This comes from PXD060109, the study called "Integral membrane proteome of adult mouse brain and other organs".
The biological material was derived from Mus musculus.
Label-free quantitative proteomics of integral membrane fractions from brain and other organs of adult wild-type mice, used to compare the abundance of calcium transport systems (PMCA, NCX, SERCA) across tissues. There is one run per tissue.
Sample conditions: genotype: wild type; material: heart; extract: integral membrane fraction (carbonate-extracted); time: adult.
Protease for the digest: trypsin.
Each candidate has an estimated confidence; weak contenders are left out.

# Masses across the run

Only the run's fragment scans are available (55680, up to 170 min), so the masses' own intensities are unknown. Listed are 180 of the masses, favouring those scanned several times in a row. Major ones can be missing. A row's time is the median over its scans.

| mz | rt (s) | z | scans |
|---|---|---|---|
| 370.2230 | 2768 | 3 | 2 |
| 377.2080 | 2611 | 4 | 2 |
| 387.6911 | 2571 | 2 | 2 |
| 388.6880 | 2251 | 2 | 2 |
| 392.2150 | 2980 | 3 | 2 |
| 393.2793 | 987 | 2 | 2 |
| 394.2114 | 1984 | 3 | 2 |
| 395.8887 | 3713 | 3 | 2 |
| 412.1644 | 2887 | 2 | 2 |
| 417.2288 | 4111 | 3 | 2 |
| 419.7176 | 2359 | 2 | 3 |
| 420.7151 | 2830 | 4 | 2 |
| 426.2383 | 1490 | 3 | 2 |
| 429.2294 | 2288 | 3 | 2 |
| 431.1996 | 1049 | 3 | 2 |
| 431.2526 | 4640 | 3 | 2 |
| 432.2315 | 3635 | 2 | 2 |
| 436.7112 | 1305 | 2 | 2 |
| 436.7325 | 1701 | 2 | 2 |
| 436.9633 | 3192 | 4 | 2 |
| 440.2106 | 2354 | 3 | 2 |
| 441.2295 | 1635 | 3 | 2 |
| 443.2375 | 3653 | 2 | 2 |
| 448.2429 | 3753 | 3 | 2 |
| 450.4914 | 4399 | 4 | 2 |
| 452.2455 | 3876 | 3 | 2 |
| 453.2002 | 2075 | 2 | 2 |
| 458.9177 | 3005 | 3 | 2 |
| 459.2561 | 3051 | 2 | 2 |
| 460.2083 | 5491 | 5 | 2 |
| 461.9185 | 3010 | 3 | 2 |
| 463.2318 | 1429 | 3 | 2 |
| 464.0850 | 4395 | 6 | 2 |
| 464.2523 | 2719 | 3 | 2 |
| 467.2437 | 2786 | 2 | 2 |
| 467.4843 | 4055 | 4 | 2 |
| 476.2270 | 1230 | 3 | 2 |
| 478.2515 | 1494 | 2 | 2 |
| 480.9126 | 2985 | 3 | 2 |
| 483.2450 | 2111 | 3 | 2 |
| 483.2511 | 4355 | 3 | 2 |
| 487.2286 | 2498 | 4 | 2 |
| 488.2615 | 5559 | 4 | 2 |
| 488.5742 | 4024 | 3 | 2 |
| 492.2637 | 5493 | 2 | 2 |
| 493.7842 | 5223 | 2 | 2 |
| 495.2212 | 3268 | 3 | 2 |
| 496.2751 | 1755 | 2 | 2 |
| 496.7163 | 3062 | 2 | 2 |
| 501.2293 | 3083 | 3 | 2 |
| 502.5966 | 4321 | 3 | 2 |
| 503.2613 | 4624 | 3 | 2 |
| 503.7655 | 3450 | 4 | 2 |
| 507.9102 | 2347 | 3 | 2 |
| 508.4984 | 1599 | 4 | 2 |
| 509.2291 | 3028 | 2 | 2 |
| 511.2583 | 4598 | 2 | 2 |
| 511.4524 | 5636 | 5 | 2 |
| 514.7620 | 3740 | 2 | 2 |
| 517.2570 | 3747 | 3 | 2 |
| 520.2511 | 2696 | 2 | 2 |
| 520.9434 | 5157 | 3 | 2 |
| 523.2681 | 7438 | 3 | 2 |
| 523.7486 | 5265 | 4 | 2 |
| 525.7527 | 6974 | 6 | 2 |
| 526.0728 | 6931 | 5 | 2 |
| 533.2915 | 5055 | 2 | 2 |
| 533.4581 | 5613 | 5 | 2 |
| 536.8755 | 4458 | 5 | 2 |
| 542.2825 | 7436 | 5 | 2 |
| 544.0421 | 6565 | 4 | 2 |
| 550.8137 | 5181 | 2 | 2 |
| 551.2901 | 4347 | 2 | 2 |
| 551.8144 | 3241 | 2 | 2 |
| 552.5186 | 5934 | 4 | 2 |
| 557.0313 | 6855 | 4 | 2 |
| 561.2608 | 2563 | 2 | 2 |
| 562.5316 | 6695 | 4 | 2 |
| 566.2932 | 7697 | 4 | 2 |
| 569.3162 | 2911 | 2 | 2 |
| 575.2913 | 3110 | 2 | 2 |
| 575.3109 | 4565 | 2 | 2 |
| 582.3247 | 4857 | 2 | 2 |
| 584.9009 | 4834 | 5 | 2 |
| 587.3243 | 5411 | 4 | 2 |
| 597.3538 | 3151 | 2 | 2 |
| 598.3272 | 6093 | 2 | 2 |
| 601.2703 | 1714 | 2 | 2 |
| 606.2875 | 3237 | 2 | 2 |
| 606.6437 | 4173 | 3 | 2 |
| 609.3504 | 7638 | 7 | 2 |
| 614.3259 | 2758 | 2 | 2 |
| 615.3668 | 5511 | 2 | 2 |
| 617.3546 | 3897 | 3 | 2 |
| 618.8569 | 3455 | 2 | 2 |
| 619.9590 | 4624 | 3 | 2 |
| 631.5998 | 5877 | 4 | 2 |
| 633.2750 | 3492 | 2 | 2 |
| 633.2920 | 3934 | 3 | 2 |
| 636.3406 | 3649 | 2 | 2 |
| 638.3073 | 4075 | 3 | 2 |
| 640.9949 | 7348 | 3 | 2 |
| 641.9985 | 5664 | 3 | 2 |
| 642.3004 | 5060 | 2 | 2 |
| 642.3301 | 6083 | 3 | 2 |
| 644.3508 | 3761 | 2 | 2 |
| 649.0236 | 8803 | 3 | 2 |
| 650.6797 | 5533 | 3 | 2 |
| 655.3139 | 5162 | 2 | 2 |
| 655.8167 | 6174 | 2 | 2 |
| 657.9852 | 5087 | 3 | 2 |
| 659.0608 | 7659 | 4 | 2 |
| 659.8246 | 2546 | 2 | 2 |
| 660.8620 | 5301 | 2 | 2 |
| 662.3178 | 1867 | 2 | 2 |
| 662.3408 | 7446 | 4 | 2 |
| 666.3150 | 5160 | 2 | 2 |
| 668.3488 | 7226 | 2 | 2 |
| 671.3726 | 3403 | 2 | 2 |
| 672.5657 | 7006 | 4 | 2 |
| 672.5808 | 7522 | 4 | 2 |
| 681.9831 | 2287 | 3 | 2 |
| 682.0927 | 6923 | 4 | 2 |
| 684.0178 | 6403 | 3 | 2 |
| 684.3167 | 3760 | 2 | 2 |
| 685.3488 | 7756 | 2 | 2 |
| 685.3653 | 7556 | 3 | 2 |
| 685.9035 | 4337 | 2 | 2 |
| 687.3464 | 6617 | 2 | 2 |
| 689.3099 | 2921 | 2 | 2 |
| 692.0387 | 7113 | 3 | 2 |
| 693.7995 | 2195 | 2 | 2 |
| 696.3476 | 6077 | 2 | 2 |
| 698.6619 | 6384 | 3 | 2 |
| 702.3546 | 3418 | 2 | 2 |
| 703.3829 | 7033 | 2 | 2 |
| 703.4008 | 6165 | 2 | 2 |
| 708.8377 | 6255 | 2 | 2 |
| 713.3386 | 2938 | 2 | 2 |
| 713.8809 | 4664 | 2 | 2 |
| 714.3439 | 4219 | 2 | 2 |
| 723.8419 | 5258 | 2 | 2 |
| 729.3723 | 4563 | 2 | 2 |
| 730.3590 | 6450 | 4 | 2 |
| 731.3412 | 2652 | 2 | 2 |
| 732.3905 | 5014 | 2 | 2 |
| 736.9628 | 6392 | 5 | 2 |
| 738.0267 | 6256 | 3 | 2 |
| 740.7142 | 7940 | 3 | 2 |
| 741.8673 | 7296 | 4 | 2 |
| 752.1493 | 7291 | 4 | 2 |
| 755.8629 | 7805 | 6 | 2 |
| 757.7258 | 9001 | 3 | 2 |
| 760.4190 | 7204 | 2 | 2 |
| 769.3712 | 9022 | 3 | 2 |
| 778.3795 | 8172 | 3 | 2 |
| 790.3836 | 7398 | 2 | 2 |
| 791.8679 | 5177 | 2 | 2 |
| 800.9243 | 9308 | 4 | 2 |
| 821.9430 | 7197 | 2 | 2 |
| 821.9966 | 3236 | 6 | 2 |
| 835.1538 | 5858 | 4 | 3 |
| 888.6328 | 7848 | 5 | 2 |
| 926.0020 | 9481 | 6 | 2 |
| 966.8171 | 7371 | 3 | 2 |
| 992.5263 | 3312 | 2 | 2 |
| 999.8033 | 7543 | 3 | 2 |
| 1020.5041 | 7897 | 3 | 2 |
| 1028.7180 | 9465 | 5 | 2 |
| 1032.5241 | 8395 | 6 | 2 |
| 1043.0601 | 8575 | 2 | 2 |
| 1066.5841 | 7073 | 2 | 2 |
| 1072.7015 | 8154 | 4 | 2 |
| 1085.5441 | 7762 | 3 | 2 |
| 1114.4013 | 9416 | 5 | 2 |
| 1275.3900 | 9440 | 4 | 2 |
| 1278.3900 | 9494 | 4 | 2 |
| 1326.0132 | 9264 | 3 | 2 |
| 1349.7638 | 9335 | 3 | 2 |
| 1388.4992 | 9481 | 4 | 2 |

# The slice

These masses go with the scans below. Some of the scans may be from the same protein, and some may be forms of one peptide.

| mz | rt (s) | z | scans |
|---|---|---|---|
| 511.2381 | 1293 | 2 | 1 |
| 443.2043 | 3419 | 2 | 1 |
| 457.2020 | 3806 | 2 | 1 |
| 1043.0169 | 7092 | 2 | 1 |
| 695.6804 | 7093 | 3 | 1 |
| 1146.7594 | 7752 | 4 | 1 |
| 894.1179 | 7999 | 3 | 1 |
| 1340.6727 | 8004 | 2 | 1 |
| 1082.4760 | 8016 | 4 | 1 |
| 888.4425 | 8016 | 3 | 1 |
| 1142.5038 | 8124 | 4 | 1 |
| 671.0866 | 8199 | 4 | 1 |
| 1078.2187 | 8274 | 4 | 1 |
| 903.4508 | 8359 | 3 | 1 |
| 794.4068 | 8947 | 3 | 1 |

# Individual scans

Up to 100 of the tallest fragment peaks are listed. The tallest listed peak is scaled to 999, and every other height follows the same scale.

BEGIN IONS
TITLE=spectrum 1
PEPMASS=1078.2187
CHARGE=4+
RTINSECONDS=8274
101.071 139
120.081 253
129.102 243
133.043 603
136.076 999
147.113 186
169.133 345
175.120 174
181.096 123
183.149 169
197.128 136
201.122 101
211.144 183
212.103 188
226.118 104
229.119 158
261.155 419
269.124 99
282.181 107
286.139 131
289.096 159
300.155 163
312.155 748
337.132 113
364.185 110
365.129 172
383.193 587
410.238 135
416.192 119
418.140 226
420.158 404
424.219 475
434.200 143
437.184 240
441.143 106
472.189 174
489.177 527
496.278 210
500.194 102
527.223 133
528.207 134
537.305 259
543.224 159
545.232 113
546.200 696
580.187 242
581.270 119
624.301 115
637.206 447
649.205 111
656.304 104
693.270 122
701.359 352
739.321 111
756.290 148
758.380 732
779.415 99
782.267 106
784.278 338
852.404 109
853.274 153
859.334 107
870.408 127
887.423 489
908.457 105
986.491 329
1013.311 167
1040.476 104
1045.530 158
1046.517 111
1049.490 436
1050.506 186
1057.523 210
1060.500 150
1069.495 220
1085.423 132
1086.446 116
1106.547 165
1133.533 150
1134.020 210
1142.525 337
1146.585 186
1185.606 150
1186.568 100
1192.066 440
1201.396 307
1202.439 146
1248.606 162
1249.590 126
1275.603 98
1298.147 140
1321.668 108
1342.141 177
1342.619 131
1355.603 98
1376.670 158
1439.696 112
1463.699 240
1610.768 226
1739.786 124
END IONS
Possible identities:
#1 C(+39.99)IYC(+57.02)GFC(+57.02)QEAC(+57.02)PVDAIVEGPNFEFSTETHEELLYNK (70%)
Protein: NADH dehydrogenase [ubiquinone] iron-sulfur protein 8, mitochondrial (Ndufs8, Q8K3J1), if the peptide is right
Annotation: 147.113 = y1; 261.155 = y2; 424.219 = y3; 537.305 = y4; 908.457 = y7; 1045.530 = y8; 1146.585 = y9; 1275.603 = y10; 1376.670 = y11; 1463.699 = y12; 1610.768 = y13; 1739.786 = y14; 870.408 = y14(2+); 1049.490 = y17(2+); 1142.525 = y19(2+); 1192.066 = y20(2+); 1248.606 = y21(2+); 1439.696 = y25(2+); 420.158 = b3; 580.187 = b4; 637.206 = b5; 784.278 = b6; 1201.396 = b9; 129.102 = y1-H2O; 1040.476 = y17-H2O(2+); 1069.495 = y18-NH3(2+); 1133.533 = y19-H2O(2+); 1134.020 = y19-NH3(2+); 269.124 = int GPN; 286.139 = int VDA; 300.155 = int DAI; 312.155 = int PVD; 365.129 = int C(+57.02)GF; 383.193 = int PVDA; 416.192 = int GPNF; 418.140 = int C(+57.02)QE; 437.184 = int IYC(+57.02); 489.177 = int C(+57.02)QEA; 496.278 = int PVDAI; 101.071 = imm(Q); 120.081 = imm(F); 133.043 = imm(C(cam)); 136.076 = imm(Y)

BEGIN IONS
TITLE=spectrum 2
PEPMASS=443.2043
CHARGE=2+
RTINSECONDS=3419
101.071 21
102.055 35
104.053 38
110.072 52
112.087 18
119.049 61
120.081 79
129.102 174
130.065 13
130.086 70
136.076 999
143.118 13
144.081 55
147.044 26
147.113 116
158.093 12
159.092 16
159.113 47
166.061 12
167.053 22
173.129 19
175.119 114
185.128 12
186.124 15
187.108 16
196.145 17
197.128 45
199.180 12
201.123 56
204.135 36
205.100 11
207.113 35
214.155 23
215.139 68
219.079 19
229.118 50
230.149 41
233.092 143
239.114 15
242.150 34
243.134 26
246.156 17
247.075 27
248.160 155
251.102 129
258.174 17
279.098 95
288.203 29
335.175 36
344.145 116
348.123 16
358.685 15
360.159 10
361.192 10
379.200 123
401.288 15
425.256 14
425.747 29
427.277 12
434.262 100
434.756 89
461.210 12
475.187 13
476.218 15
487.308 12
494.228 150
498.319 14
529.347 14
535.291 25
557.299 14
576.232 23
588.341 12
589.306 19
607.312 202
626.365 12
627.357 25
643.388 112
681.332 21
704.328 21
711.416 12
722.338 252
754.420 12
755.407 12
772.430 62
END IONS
Possible identities:
#1 YDIDMTK (99%)
Protein: NADH dehydrogenase [ubiquinone] iron-sulfur protein 8, mitochondrial (Ndufs8, Q8K3J1)
Annotation: 147.113 = y1; 248.160 = y2; 379.200 = y3; 494.228 = y4; 607.312 = y5; 722.338 = y6; 279.098 = b2; 129.102 = y1-H2O; 130.086 = y1-NH3; 230.149 = y2-H2O; 361.192 = y3-H2O; 476.218 = y4-H2O; 589.306 = y5-H2O; 704.328 = y6-H2O; 251.102 = a2; 201.123 = int DI-CO; 219.079 = int DM-CO; 229.118 = int DI; 247.075 = int DM; 344.145 = int DID; 348.123 = int DMT; 360.159 = int IDM; 475.187 = int DIDM; 104.053 = imm(M); 136.076 = imm(Y)

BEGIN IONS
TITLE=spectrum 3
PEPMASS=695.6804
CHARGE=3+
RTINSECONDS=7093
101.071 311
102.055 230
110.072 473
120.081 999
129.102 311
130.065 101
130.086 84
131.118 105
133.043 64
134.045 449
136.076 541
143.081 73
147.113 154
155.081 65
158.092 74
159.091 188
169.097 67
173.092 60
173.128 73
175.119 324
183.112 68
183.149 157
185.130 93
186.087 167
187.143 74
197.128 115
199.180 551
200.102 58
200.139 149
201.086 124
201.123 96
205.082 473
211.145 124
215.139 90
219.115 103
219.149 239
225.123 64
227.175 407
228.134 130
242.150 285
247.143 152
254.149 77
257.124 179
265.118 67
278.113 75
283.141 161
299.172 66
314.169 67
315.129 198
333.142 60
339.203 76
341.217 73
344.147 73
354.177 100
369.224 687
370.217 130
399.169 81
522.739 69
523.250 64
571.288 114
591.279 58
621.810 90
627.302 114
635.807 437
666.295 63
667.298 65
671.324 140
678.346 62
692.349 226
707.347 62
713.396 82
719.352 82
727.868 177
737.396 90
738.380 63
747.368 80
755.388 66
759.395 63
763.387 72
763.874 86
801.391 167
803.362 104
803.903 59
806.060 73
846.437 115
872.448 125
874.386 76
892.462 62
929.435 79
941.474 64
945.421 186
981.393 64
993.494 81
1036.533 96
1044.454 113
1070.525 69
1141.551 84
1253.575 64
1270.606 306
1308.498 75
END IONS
Possible identities:
#1 LLNNGDKWEAEIAANIQAD (99%)
Protein: NADH dehydrogenase [ubiquinone] iron-sulfur protein 8, mitochondrial (Ndufs8, Q8K3J1)
Annotation: 134.045 = y1; 205.082 = y2; 333.142 = y3; 227.175 = b2; 341.217 = b3; 1070.525 = b9; 571.288 = b10(2+); 1270.606 = b11; 635.807 = b11(2+); 692.349 = b12(2+); 727.868 = b13(2+); 763.387 = b14(2+); 315.129 = y3-H2O; 737.396 = b7-H2O; 738.380 = b7-NH3; 1253.575 = b11-NH3; 719.352 = b13-NH3(2+); 199.180 = a2; 257.124 = int AAN; 299.172 = int ANI; 314.169 = int AEI; 101.071 = imm(Q); 102.055 = imm(E); 159.091 = imm(W)

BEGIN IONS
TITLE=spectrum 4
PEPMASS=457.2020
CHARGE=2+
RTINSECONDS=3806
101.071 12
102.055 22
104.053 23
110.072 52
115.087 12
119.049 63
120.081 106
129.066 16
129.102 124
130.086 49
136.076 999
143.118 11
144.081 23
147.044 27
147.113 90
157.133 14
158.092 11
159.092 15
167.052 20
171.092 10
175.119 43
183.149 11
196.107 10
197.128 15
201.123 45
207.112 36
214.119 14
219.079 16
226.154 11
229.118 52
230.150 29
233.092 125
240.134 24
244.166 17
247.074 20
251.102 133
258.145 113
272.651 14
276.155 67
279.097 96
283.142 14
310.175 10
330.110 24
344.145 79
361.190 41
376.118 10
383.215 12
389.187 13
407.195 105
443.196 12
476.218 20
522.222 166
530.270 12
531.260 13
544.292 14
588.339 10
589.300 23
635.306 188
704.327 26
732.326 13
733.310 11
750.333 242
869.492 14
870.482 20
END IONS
Against scan 2, this peptide measures about 28.00 Da heavier. Recurring here: that scan's b2 and y1. Moved by the same mass: scan 2's y2 to 276.155, y3 to 407.195, y4 to 522.222, y5 to 635.306, y6 to 750.333.
Possible identities:
#1 YDIDMT(+27.99)K (90%)
Protein: NADH dehydrogenase [ubiquinone] iron-sulfur protein 8, mitochondrial (Ndufs8, Q8K3J1)
Annotation: 147.113 = y1; 276.155 = y2; 407.195 = y3; 522.222 = y4; 635.306 = y5; 750.333 = y6; 279.097 = b2; 129.102 = y1-H2O; 130.086 = y1-NH3; 258.145 = y2-H2O; 389.187 = y3-H2O; 732.326 = y6-H2O; 733.310 = y6-NH3; 251.102 = a2; 201.123 = int DI-CO; 219.079 = int DM-CO; 229.118 = int DI; 247.074 = int DM; 344.145 = int DID; 376.118 = int DMT(+27.99); 104.053 = imm(M); 136.076 = imm(Y)

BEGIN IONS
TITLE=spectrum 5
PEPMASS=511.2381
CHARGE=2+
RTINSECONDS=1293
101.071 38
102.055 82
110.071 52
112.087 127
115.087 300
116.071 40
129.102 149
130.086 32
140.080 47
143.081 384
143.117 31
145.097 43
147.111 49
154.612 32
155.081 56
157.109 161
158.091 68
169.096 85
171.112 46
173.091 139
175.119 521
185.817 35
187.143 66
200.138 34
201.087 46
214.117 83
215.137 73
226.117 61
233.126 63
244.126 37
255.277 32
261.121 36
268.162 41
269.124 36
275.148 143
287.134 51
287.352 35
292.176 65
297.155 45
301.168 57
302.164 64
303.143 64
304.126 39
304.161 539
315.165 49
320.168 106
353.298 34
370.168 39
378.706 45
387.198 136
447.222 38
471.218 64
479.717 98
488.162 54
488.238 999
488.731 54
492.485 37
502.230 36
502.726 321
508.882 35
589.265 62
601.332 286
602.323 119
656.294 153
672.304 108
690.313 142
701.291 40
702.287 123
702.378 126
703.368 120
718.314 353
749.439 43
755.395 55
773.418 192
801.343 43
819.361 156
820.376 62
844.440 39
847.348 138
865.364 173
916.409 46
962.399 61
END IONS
Possible identities:
#1 RYPS(+27.99)GEER (85%)
Protein: NADH dehydrogenase [ubiquinone] iron-sulfur protein 8, mitochondrial (Ndufs8, Q8K3J1)
Annotation: 175.119 = y1; 304.161 = y2; 865.364 = y7; 320.168 = b2; 589.265 = b5; 718.314 = b6; 847.348 = b7; 157.109 = y1-H2O; 158.091 = y1-NH3; 287.134 = y2-NH3; 302.164 = b2-H2O; 303.143 = b2-NH3; 701.291 = b6-NH3; 292.176 = a2; 690.313 = a6; 819.361 = a7; 502.230 = prec-H2O(2+); 502.726 = prec-NH3(2+); 102.055 = imm(E); 112.087 = imm(R-NH3)

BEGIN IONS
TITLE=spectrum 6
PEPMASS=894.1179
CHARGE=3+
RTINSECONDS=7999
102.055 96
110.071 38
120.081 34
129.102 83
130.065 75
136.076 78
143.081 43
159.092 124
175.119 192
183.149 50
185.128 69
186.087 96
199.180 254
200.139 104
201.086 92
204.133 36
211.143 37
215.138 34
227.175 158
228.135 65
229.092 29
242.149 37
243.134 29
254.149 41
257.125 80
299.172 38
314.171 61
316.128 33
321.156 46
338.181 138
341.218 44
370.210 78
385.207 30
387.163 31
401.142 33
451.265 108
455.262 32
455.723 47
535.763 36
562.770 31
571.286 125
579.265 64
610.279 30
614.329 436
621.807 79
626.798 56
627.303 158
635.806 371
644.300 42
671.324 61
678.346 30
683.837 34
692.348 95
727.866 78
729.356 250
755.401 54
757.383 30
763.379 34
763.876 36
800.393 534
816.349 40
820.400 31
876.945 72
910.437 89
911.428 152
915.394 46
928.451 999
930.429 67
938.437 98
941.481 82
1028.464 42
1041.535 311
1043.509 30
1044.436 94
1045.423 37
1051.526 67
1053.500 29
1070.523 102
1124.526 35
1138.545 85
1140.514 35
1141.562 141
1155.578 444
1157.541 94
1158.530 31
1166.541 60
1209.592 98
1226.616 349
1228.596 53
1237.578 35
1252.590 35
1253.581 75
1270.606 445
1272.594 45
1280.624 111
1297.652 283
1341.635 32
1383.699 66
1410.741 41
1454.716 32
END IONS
Compared with scan 3, the neutral mass is about 595.31 Da heavier. The peaks in common include that scan's b3, b9, b10(2+), b11, b11(2+), b12(2+), b13(2+) and b14(2+). Shifted by that mass: that scan's y1 to 729.356 (y5 here), y2 to 800.393 (y6 here), y3 to 928.451 (y7 here).
Possible identities:
#1 LLNNGDKWEAEIAANIQADYLYR (99%)
Protein: NADH dehydrogenase [ubiquinone] iron-sulfur protein 8, mitochondrial (Ndufs8, Q8K3J1)
Annotation: 175.119 = y1; 338.181 = y2; 451.265 = y3; 614.329 = y4; 729.356 = y5; 800.393 = y6; 928.451 = y7; 1041.535 = y8; 1155.578 = y9; 1226.616 = y10; 1297.652 = y11; 1410.741 = y12; 227.175 = b2; 341.218 = b3; 455.262 = b4; 627.303 = b6; 755.401 = b7; 941.481 = b8; 1070.523 = b9; 535.763 = b9(2+); 1141.562 = b10; 571.286 = b10(2+); 1270.606 = b11; 635.806 = b11(2+); 1383.699 = b12; 692.348 = b12(2+); 1454.716 = b13; 727.866 = b13(2+); 763.379 = b14(2+); 820.400 = b15(2+); 876.945 = b16(2+); 321.156 = y2-NH3; 910.437 = y7-H2O; 911.428 = y7-NH3; 455.723 = y7-H2O(2+); 1138.545 = y9-NH3; 1209.592 = y10-NH3; 1280.624 = y11-NH3; 610.279 = b6-NH3; 1053.500 = b9-NH3; 1124.526 = b10-NH3; 562.770 = b10-NH3(2+); 1252.590 = b11-H2O; 1253.581 = b11-NH3; 626.798 = b11-H2O(2+); 683.837 = b12-NH3(2+); 199.180 = a2; 143.081 = int AA; 185.128 = int IA; 186.087 = int AN; 200.139 = int LN-CO; 201.086 = int EA; 215.138 = int EI-CO; 228.135 = int LN; 229.092 = int NN; 242.149 = int IQ; 243.134 = int EI; 257.125 = int AAN; 299.172 = int ANI; 314.171 = int AEI; 316.128 = int WE; 370.210 = int IAAN; 385.207 = int AEIA; 387.163 = int WEA; 401.142 = int NNGD; 102.055 = imm(E); 136.076 = imm(Y); 159.092 = imm(W); 763.876 = b14(2+) M+1

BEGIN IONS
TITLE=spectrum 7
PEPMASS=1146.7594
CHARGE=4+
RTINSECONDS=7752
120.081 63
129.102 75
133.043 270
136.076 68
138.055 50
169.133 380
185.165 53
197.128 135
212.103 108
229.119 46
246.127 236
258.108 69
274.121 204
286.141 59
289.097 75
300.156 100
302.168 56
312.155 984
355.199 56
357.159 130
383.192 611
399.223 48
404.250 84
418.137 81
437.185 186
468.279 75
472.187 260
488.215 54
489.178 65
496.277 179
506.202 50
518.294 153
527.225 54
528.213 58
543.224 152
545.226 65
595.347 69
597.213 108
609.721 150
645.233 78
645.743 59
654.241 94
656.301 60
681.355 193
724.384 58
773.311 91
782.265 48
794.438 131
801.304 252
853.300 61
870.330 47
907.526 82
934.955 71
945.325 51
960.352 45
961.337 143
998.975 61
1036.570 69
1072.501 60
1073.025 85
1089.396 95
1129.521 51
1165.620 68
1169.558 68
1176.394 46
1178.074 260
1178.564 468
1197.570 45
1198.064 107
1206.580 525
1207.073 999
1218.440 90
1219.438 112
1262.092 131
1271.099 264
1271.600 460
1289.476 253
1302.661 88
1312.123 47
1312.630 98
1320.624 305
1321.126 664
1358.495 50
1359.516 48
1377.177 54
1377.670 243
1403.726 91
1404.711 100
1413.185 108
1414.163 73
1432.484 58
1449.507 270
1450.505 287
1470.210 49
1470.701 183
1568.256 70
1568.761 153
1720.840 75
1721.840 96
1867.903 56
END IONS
Possible identities:
#1 C(+57.02)IYC(+57.02)GFC(+57.02)QEAC(+57.02)PVDAIVEGPNFEFSTETHEELLYNKEK (99%)
Protein: NADH dehydrogenase [ubiquinone] iron-sulfur protein 8, mitochondrial (Ndufs8, Q8K3J1)
Annotation: 404.250 = y3; 518.294 = y4; 681.355 = y5; 794.438 = y6; 907.526 = y7; 1036.570 = y8; 1165.620 = y9; 1302.661 = y10; 1403.726 = y11; 1720.840 = y14; 1867.903 = y15; 998.975 = y16(2+); 1072.501 = y17(2+); 1129.521 = y18(2+); 1178.074 = y19(2+); 1206.580 = y20(2+); 1271.099 = y21(2+); 1320.624 = y22(2+); 1377.177 = y23(2+); 1470.210 = y25(2+); 1568.256 = y27(2+); 274.121 = b2; 437.185 = b3; 597.213 = b4; 654.241 = b5; 801.304 = b6; 961.337 = b7; 1089.396 = b8; 1218.440 = b9; 1289.476 = b10; 1449.507 = b11; 129.102 = y1-H2O; 1169.558 = y19-NH3(2+); 1197.570 = y20-H2O(2+); 1198.064 = y20-NH3(2+); 1262.092 = y21-H2O(2+); 1312.123 = y22-NH3(2+); 1432.484 = b11-NH3; 133.043 = a1; 246.127 = a2; 773.311 = a6; 286.141 = int VDA; 300.156 = int DAI; 312.155 = int PVD; 357.159 = int C(+57.02)PV; 383.192 = int PVDA; 399.223 = int VDAI; 418.137 = int C(+57.02)QE; 472.187 = int C(+57.02)PVD; 488.215 = int PNFE; 489.178 = int C(+57.02)QEA; 496.277 = int PVDAI; 595.347 = int PVDAIV; 120.081 = imm(F); 136.076 = imm(Y); 1207.073 = y20(2+) M+1; 1219.438 = b9 M+1; 1271.600 = y21(2+) M+1; 1312.630 = y22-NH3(2+) M+1; 1321.126 = y22(2+) M+1; 1450.505 = b11 M+1; 1568.761 = y27(2+) M+1; 1721.840 = y14 M+1

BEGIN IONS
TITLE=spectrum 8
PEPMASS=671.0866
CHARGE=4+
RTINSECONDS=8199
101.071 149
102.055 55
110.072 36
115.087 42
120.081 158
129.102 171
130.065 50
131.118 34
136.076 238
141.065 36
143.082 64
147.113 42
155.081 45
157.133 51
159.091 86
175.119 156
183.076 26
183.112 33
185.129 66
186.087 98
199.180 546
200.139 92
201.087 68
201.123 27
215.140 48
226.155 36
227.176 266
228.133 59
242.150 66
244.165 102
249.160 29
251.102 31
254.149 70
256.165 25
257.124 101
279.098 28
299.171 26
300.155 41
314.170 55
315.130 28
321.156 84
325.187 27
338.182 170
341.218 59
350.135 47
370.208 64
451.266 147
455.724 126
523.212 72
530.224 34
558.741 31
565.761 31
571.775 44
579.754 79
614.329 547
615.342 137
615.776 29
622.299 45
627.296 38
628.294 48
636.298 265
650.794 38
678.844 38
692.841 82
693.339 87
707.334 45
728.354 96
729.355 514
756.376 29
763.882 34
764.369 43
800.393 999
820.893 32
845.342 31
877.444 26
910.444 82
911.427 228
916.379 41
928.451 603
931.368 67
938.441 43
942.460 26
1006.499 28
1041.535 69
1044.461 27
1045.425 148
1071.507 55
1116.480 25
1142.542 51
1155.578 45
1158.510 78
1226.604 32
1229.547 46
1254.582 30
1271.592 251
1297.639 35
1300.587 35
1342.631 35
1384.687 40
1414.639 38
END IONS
Compared with scan 6, this peptide measures about 0.99 Da heavier. The peaks in common include that scan's y4, y5, y6, y7, y8, y9, y10 and y11. Shifted by that mass, divided by the ion's charge: scan 6's b6 to 628.294, b8 to 942.460, b9 to 1071.507, b10 to 1142.542, b10(2+) to 571.775.
Possible identities:
#1 LLNN(+0.98)GDKWEAEIAANIQADYLYR (90%)
Protein: NADH dehydrogenase [ubiquinone] iron-sulfur protein 8, mitochondrial (Ndufs8, Q8K3J1)
Annotation: 175.119 = y1; 338.182 = y2; 451.266 = y3; 614.329 = y4; 729.355 = y5; 800.393 = y6; 928.451 = y7; 1041.535 = y8; 1155.578 = y9; 1226.604 = y10; 1297.639 = y11; 227.176 = b2; 341.218 = b3; 628.294 = b6; 942.460 = b8; 1071.507 = b9; 1142.542 = b10; 571.775 = b10(2+); 1271.592 = b11; 636.298 = b11(2+); 1384.687 = b12; 692.841 = b12(2+); 728.354 = b13(2+); 763.882 = b14(2+); 820.893 = b15(2+); 877.444 = b16(2+); 321.156 = y2-NH3; 910.444 = y7-H2O; 911.427 = y7-NH3; 455.724 = y7-H2O(2+); 627.296 = b11-H2O(2+); 199.180 = a2; 115.087 = int AA-CO; 143.082 = int AA; 157.133 = int IA-CO; 183.076 = int EA-H2O; 185.129 = int IA; 186.087 = int AN; 200.139 = int LN-CO; 201.087 = int EA; 228.133 = int LN; 242.150 = int IQ; 251.102 = int DY-CO; 256.165 = int IAA; 257.124 = int AAN; 279.098 = int DY; 299.171 = int ANI; 314.170 = int AEI; 315.130 = int QAD; 350.135 = int ADY; 370.208 = int IAAN; 101.071 = imm(Q); 102.055 = imm(E); 136.076 = imm(Y); 159.091 = imm(W); 693.339 = b12(2+) M+1

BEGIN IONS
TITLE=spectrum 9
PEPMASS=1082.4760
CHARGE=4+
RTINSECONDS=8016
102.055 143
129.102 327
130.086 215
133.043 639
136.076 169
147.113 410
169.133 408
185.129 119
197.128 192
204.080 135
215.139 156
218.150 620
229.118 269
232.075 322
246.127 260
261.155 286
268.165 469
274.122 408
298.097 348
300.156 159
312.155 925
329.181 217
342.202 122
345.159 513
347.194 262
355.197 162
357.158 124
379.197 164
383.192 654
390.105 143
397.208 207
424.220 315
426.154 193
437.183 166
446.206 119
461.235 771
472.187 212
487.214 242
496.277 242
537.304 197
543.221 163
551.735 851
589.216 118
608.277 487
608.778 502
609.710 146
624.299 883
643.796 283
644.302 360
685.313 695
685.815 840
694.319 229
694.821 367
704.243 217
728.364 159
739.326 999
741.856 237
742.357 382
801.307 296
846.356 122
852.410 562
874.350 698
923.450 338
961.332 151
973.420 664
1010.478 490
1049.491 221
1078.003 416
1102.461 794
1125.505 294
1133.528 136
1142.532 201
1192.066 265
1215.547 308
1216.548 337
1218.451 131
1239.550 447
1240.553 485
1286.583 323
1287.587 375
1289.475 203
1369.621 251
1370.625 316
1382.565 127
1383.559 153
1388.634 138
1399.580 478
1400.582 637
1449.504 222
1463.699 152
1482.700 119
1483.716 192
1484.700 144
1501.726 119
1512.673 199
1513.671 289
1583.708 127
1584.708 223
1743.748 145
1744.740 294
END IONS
Relative to scan 7, the neutral mass is about 257.13 Da lighter. Recurring here: scan 7's b2, b3, b6, b7, b9, b10 and b11. Moved by the same mass: that scan's y3 to 147.113 (y1 here), y4 to 261.155 (y2 here), y5 to 424.220 (y3 here), y6 to 537.304 (y4 here), y14 to 1463.699 (y12 here).
Possible identities:
#1 C(+57.02)IYC(+57.02)GFC(+57.02)QEAC(+57.02)PVDAIVEGPNFEFSTETHEELLYNK (90%)
Protein: NADH dehydrogenase [ubiquinone] iron-sulfur protein 8, mitochondrial (Ndufs8, Q8K3J1)
Annotation: 147.113 = y1; 261.155 = y2; 424.220 = y3; 537.304 = y4; 1463.699 = y12; 1049.491 = y17(2+); 1078.003 = y18(2+); 1142.532 = y19(2+); 1192.066 = y20(2+); 274.122 = b2; 437.183 = b3; 801.307 = b6; 961.332 = b7; 1218.451 = b9; 1289.475 = b10; 1449.504 = b11; 129.102 = y1-H2O; 130.086 = y1-NH3; 1133.528 = y19-H2O(2+); 133.043 = a1; 246.127 = a2; 102.055 = imm(E); 136.076 = imm(Y)
Looks chimeric with: C(+57.02)HQYDGLVELATIC(+57.02)ALC(+57.02)NDSALDYNEAK/3 at m/z 1081.82, with 218.150 = y2; 298.097 = b2; 347.194 = y3; 426.154 = b3; 461.235 = y4; 589.216 = b4; 624.299 = y5; 704.243 = b5; 739.326 = y6; 852.410 = y7; 874.350 = b7; 923.450 = y8; 973.420 = b8; 1010.478 = y9; 1102.461 = b9; 1125.505 = y10; 1215.547 = b10; 1239.550 = y11; 1286.583 = b11; 1399.580 = y12; 1512.673 = y13; 1583.708 = y14

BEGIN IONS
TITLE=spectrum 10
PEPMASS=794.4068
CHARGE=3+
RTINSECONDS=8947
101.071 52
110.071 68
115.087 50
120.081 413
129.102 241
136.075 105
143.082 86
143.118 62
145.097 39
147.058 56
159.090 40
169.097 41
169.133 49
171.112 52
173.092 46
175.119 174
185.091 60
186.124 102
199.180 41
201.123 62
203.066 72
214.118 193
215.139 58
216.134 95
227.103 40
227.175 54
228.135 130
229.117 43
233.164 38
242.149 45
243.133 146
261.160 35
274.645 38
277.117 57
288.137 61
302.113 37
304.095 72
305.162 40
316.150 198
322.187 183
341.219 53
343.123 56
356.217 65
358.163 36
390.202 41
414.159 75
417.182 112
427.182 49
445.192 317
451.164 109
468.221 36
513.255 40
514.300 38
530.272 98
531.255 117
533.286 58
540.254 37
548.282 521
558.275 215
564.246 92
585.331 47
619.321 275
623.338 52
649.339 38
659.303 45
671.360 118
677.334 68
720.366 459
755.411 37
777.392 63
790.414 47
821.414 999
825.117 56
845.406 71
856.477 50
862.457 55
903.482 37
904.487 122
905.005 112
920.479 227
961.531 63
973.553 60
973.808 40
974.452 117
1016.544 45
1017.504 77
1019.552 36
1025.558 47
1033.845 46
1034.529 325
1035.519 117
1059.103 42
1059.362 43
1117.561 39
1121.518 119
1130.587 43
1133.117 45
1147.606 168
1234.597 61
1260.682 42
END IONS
Possible identities: no peptide assigned

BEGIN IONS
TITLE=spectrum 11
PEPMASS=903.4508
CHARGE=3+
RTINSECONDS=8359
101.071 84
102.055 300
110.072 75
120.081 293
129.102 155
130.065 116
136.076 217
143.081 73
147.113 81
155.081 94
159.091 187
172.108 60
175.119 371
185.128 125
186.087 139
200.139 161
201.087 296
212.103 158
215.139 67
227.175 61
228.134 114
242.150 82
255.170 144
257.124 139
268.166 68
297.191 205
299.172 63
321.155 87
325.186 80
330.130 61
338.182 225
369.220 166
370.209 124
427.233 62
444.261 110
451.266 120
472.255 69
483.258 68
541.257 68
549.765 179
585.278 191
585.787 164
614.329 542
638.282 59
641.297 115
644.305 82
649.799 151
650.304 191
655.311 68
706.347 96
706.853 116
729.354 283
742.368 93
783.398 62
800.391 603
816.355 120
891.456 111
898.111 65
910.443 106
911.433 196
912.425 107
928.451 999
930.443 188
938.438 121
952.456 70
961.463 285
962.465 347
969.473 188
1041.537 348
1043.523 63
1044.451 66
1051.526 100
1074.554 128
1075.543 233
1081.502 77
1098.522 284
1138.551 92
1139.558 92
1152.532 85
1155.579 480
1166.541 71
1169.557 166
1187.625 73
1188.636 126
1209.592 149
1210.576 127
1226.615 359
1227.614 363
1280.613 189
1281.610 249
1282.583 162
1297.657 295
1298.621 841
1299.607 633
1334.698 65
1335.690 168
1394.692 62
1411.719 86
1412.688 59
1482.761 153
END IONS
Against scan 6, the neutral mass is about 28.00 Da heavier. Shared peaks include scan 6's y4, y5, y6, y7, y8, y9, y10 and y11. Moved by the same mass: that scan's b2 to 255.170, b4 to 483.258, b6 to 655.311, b7 to 783.398, b8 to 969.473.
Possible identities:
#1 (+27.99)-LLNNGDKWEAEIAANIQADYLYR (85%)
Protein: NADH dehydrogenase [ubiquinone] iron-sulfur protein 8, mitochondrial (Ndufs8, Q8K3J1)
Annotation: 175.119 = y1; 338.182 = y2; 451.266 = y3; 614.329 = y4; 729.354 = y5; 800.391 = y6; 928.451 = y7; 1041.537 = y8; 1155.579 = y9; 1226.615 = y10; 1297.657 = y11; 255.170 = b2; 483.258 = b4; 655.311 = b6; 783.398 = b7; 969.473 = b8; 1098.522 = b9; 549.765 = b9(2+); 1169.557 = b10; 585.278 = b10(2+); 649.799 = b11(2+); 706.347 = b12(2+); 321.155 = y2-NH3; 910.443 = y7-H2O; 911.433 = y7-NH3; 1138.551 = y9-NH3; 1209.592 = y10-NH3; 638.282 = b6-NH3; 952.456 = b8-NH3; 1081.502 = b9-NH3; 541.257 = b9-NH3(2+); 1152.532 = b10-NH3; 641.297 = b11-NH3(2+); 227.175 = a2; 143.081 = int AA; 185.128 = int IA; 186.087 = int AN; 200.139 = int LN-CO; 201.087 = int EA; 228.134 = int LN; 242.150 = int IQ; 257.124 = int AAN; 299.172 = int ANI; 330.130 = int EAE; 370.209 = int IAAN; 427.233 = int ANIQ; 101.071 = imm(Q); 102.055 = imm(E); 136.076 = imm(Y); 159.091 = imm(W); 650.304 = b11(2+) M+1; 706.853 = b12(2+) M+1; 1139.558 = y9-NH3 M+1; 1227.614 = y10 M+1

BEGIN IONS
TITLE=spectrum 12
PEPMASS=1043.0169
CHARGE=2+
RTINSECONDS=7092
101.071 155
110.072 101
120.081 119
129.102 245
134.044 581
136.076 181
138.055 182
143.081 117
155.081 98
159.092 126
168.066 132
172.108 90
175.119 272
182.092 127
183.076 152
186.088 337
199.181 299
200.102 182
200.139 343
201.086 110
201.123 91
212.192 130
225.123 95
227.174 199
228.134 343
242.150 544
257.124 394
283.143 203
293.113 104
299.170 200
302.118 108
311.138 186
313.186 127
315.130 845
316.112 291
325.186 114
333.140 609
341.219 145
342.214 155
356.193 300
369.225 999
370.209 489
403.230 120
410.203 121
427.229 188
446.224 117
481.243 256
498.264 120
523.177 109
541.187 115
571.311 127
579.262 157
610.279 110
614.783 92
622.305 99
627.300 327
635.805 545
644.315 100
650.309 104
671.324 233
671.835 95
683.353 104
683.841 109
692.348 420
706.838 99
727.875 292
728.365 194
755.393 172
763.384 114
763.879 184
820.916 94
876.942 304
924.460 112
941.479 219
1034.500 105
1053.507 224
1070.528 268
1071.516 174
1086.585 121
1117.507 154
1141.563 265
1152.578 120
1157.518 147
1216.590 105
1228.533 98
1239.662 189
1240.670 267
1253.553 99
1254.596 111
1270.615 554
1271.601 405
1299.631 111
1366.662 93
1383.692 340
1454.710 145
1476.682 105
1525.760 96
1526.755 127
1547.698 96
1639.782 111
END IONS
The same neutral mass as scan 3, in a different charge state and at about the same time. Recurring here: that scan's b9, b11, b11(2+), b12(2+), b13(2+), b14(2+), y1 and y3.
Possible identities:
#1 LLNNGDKWEAEIAANIQAD (99%)
Protein: NADH dehydrogenase [ubiquinone] iron-sulfur protein 8, mitochondrial (Ndufs8, Q8K3J1)
Annotation: 134.044 = y1; 333.140 = y3; 446.224 = y4; 227.174 = b2; 341.219 = b3; 627.300 = b6; 755.393 = b7; 941.479 = b8; 1070.528 = b9; 1141.563 = b10; 1270.615 = b11; 635.805 = b11(2+); 1383.692 = b12; 692.348 = b12(2+); 1454.710 = b13; 727.875 = b13(2+); 1525.760 = b14; 763.384 = b14(2+); 1639.782 = b15; 876.942 = b16(2+); 315.130 = y3-H2O; 316.112 = y3-NH3; 610.279 = b6-NH3; 924.460 = b8-NH3; 1053.507 = b9-NH3; 1366.662 = b12-NH3; 683.353 = b12-H2O(2+); 683.841 = b12-NH3(2+); 199.181 = a2; 1034.500 = prec-NH3(2+); 257.124 = int AAN; 299.170 = int ANI; 313.186 = int IQA; 356.193 = int NIQ; 370.209 = int IAAN; 427.229 = int ANIQ; 101.071 = imm(Q); 159.092 = imm(W); 763.879 = b14(2+) M+1; 1526.755 = b14 M+1

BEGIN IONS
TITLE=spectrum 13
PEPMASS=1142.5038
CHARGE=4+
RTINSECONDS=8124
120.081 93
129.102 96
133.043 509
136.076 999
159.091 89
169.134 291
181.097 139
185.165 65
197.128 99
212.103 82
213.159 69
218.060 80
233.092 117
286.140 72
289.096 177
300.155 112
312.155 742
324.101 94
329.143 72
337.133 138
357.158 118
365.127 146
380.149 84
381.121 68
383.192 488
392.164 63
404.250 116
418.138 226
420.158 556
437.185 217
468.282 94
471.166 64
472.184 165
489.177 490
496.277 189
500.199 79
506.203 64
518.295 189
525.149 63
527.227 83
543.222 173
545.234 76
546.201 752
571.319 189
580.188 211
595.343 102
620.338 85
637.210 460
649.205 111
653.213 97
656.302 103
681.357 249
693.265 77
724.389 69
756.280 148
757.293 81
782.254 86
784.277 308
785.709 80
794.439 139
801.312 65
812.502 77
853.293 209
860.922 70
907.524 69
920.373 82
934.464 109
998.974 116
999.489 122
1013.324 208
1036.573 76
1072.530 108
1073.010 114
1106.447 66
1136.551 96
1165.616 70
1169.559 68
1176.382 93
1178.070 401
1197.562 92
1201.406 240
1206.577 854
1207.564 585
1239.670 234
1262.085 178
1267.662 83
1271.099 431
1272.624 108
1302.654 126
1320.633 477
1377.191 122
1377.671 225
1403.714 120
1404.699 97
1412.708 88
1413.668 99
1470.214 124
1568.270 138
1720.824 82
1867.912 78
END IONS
Compared with scan 7, this peptide measures about 17.02 Da lighter. The peaks in common include scan 7's y16(2+), y19(2+), y20(2+), y21(2+), y22(2+), y23(2+), y25(2+) and y27(2+). Moved by the same mass: that scan's b3 to 420.158, b4 to 580.188, b5 to 637.210, b6 to 784.277, b9 to 1201.406.
Possible identities:
#1 C(+39.99)IYC(+57.02)GFC(+57.02)QEAC(+57.02)PVDAIVEGPNFEFSTETHEELLYNKEK (70%)
Protein: NADH dehydrogenase [ubiquinone] iron-sulfur protein 8, mitochondrial (Ndufs8, Q8K3J1), if the peptide is right
Annotation: 404.250 = y3; 518.295 = y4; 681.357 = y5; 794.439 = y6; 907.524 = y7; 1036.573 = y8; 1165.616 = y9; 1302.654 = y10; 1403.714 = y11; 1720.824 = y14; 860.922 = y14(2+); 1867.912 = y15; 934.464 = y15(2+); 998.974 = y16(2+); 1072.530 = y17(2+); 1178.070 = y19(2+); 785.709 = y19(3+); 1206.577 = y20(2+); 1271.099 = y21(2+); 1320.633 = y22(2+); 1377.191 = y23(2+); 1412.708 = y24(2+); 1470.214 = y25(2+); 1568.270 = y27(2+); 420.158 = b3; 580.188 = b4; 637.210 = b5; 784.277 = b6; 1201.406 = b9; 129.102 = y1-H2O; 1169.559 = y19-NH3(2+); 1197.562 = y20-H2O(2+); 1262.085 = y21-H2O(2+); 392.164 = a3; 756.280 = a6; 169.134 = int PV-CO; 185.165 = int IV-CO; 197.128 = int PV; 212.103 = int PN; 213.159 = int IV; 218.060 = int C(+57.02)G; 286.140 = int VDA; 289.096 = int C(+57.02)Q; 300.155 = int DAI; 312.155 = int PVD; 324.101 = int YC(+57.02); 329.143 = int QEA; 357.158 = int C(+57.02)PV; 365.127 = int C(+57.02)GF; 381.121 = int YC(+57.02)G; 383.192 = int PVDA; 418.138 = int C(+57.02)QE; 437.185 = int IYC(+57.02); 472.184 = int C(+57.02)PVD; 489.177 = int C(+57.02)QEA; 496.277 = int PVDAI; 595.343 = int PVDAIV; 120.081 = imm(F); 133.043 = imm(C(cam)); 136.076 = imm(Y)

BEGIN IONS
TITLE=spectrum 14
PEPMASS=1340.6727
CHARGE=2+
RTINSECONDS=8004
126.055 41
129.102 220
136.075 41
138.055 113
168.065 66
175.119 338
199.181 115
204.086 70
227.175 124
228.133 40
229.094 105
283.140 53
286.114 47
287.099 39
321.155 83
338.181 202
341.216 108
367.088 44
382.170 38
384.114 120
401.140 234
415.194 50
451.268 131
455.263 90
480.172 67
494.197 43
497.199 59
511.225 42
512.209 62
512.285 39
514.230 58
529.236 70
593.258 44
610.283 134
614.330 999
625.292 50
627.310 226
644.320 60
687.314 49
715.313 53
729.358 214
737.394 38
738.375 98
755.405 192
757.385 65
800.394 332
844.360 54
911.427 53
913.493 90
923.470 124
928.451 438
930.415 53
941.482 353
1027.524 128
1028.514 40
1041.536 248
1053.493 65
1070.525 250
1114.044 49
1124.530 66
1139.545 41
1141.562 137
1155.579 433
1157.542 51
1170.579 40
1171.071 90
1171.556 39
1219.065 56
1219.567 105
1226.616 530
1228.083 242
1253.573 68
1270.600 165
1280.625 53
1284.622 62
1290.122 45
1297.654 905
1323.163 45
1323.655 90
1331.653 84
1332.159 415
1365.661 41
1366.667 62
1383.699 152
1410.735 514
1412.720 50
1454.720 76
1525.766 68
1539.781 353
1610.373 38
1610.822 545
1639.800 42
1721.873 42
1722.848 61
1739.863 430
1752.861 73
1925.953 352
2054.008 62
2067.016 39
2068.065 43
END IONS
Same neutral mass as scan 6, at another charge and at about the same time. The peaks in common include scan 6's y5, y6, y7, y8, y9, y10, y11 and y12.
Possible identities:
#1 LLNNGDKWEAEIAANIQADYLYR (99%)
Protein: NADH dehydrogenase [ubiquinone] iron-sulfur protein 8, mitochondrial (Ndufs8, Q8K3J1)
Annotation: 175.119 = y1; 338.181 = y2; 451.268 = y3; 614.330 = y4; 729.358 = y5; 800.394 = y6; 928.451 = y7; 1041.536 = y8; 1155.579 = y9; 1226.616 = y10; 1297.654 = y11; 1410.735 = y12; 1539.781 = y13; 1610.822 = y14; 1739.863 = y15; 1925.953 = y16; 1027.524 = y17(2+); 227.175 = b2; 341.216 = b3; 455.263 = b4; 512.285 = b5; 627.310 = b6; 755.405 = b7; 941.482 = b8; 1070.525 = b9; 1141.562 = b10; 1270.600 = b11; 1383.699 = b12; 1454.720 = b13; 1525.766 = b14; 1639.800 = b15; 2067.016 = b19; 321.155 = y2-NH3; 911.427 = y7-NH3; 1280.625 = y11-NH3; 1722.848 = y15-NH3; 1219.065 = y21-NH3(2+); 610.283 = b6-NH3; 737.394 = b7-H2O; 738.375 = b7-NH3; 923.470 = b8-H2O; 1053.493 = b9-NH3; 1124.530 = b10-NH3; 1253.573 = b11-NH3; 1366.667 = b12-NH3; 199.181 = a2; 913.493 = a8; 1331.653 = prec-H2O(2+); 1332.159 = prec-NH3(2+); 228.133 = int LN; 229.094 = int NN; 286.114 = int NNG; 287.099 = int NGD; 401.140 = int NNGD; 415.194 = int NGDK; 136.075 = imm(Y); 1219.567 = y21-NH3(2+) M+1

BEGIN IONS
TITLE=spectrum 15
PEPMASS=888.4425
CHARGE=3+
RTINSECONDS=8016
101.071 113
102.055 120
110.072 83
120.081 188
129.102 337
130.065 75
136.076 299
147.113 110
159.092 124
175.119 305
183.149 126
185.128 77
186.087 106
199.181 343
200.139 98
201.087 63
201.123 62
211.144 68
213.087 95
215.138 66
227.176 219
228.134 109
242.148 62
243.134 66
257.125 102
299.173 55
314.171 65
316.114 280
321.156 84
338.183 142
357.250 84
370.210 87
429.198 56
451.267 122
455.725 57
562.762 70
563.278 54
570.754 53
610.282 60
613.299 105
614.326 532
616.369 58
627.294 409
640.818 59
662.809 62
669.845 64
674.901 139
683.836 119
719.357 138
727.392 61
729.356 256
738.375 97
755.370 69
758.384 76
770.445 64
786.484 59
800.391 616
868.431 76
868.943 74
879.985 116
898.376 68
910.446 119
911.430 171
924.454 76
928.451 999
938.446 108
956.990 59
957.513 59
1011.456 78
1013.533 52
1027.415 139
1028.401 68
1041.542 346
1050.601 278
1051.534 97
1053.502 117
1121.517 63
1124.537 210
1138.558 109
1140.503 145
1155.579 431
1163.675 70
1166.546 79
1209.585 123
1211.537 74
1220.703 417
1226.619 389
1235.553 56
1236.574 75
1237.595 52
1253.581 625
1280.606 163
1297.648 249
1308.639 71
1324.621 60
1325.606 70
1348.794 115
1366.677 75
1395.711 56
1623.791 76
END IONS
Possible identities:
#1 LLNN(-17.03)GDKWEAEIAANIQADYLYR (35%)
#2 LLN(-17.03)NGDKWEAEIAANIQADYLYR (35%)
Protein: NADH dehydrogenase [ubiquinone] iron-sulfur protein 8, mitochondrial (Ndufs8, Q8K3J1), if the peptide is right
Annotation (first sequence): 175.119 = y1; 338.183 = y2; 451.267 = y3; 614.326 = y4; 729.356 = y5; 800.391 = y6; 928.451 = y7; 1041.542 = y8; 1155.579 = y9; 1226.619 = y10; 1297.648 = y11; 227.176 = b2; 610.282 = b6; 738.375 = b7; 924.454 = b8; 1053.502 = b9; 1124.537 = b10; 1253.581 = b11; 627.294 = b11(2+); 1366.677 = b12; 683.836 = b12(2+); 719.357 = b13(2+); 868.431 = b16(2+); 321.156 = y2-NH3; 910.446 = y7-H2O; 911.430 = y7-NH3; 455.725 = y7-H2O(2+); 1138.558 = y9-NH3; 1209.585 = y10-NH3; 640.818 = y11-NH3(2+); 1235.553 = b11-H2O; 199.181 = a2; 185.128 = int IA; 186.087 = int AN; 200.139 = int LN-CO; 201.087 = int EA; 215.138 = int EI-CO; 228.134 = int LN; 242.148 = int IQ; 243.134 = int EI; 257.125 = int AAN; 299.173 = int ANI; 314.171 = int AEI; 370.210 = int IAAN; 101.071 = imm(Q); 102.055 = imm(E); 136.076 = imm(Y); 159.092 = imm(W)

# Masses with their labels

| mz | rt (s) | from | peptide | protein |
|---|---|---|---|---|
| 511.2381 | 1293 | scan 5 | RYPS(+27.99)GEER | Ndufs8 |
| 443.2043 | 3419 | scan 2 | YDIDMTK | Ndufs8 |
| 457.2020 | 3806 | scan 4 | YDIDMT(+27.99)K | Ndufs8 |
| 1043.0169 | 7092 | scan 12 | LLNNGDKWEAEIAANIQAD | Ndufs8 |
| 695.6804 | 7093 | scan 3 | LLNNGDKWEAEIAANIQAD | Ndufs8 |
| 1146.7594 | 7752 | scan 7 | C(+57.02)IYC(+57.02)GFC(+57.02)QEAC(+57.02)PVDAIVEGPNFEFSTETHEELLYNKEK | Ndufs8 |
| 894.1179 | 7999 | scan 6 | LLNNGDKWEAEIAANIQADYLYR | Ndufs8 |
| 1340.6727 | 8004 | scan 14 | LLNNGDKWEAEIAANIQADYLYR | Ndufs8 |
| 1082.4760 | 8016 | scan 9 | C(+57.02)IYC(+57.02)GFC(+57.02)QEAC(+57.02)PVDAIVEGPNFEFSTETHEELLYNK | Ndufs8 |
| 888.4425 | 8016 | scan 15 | LLNN(-17.03)GDKWEAEIAANIQADYLYR (only a guess) | Ndufs8, if the peptide is right |
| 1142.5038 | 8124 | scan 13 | C(+39.99)IYC(+57.02)GFC(+57.02)QEAC(+57.02)PVDAIVEGPNFEFSTETHEELLYNKEK (uncertain) | Ndufs8, if the peptide is right |
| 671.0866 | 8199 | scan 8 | LLNN(+0.98)GDKWEAEIAANIQADYLYR | Ndufs8 |
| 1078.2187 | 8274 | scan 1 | C(+39.99)IYC(+57.02)GFC(+57.02)QEAC(+57.02)PVDAIVEGPNFEFSTETHEELLYNK (uncertain) | Ndufs8, if the peptide is right |
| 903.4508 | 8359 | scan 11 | (+27.99)-LLNNGDKWEAEIAANIQADYLYR | Ndufs8 |
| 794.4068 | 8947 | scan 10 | unlabelled | - |

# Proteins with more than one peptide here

- Scans 2, 3, 4, 5, 6, 7, 8, 9, 11, 12 and 14: 6 peptides of NADH dehydrogenase [ubiquinone] iron-sulfur protein 8, mitochondrial (Ndufs8, Q8K3J1). These scans cover residues 105-112 and 145-212 of its 212 residues. Scans 1, 13 and 15 may belong here too.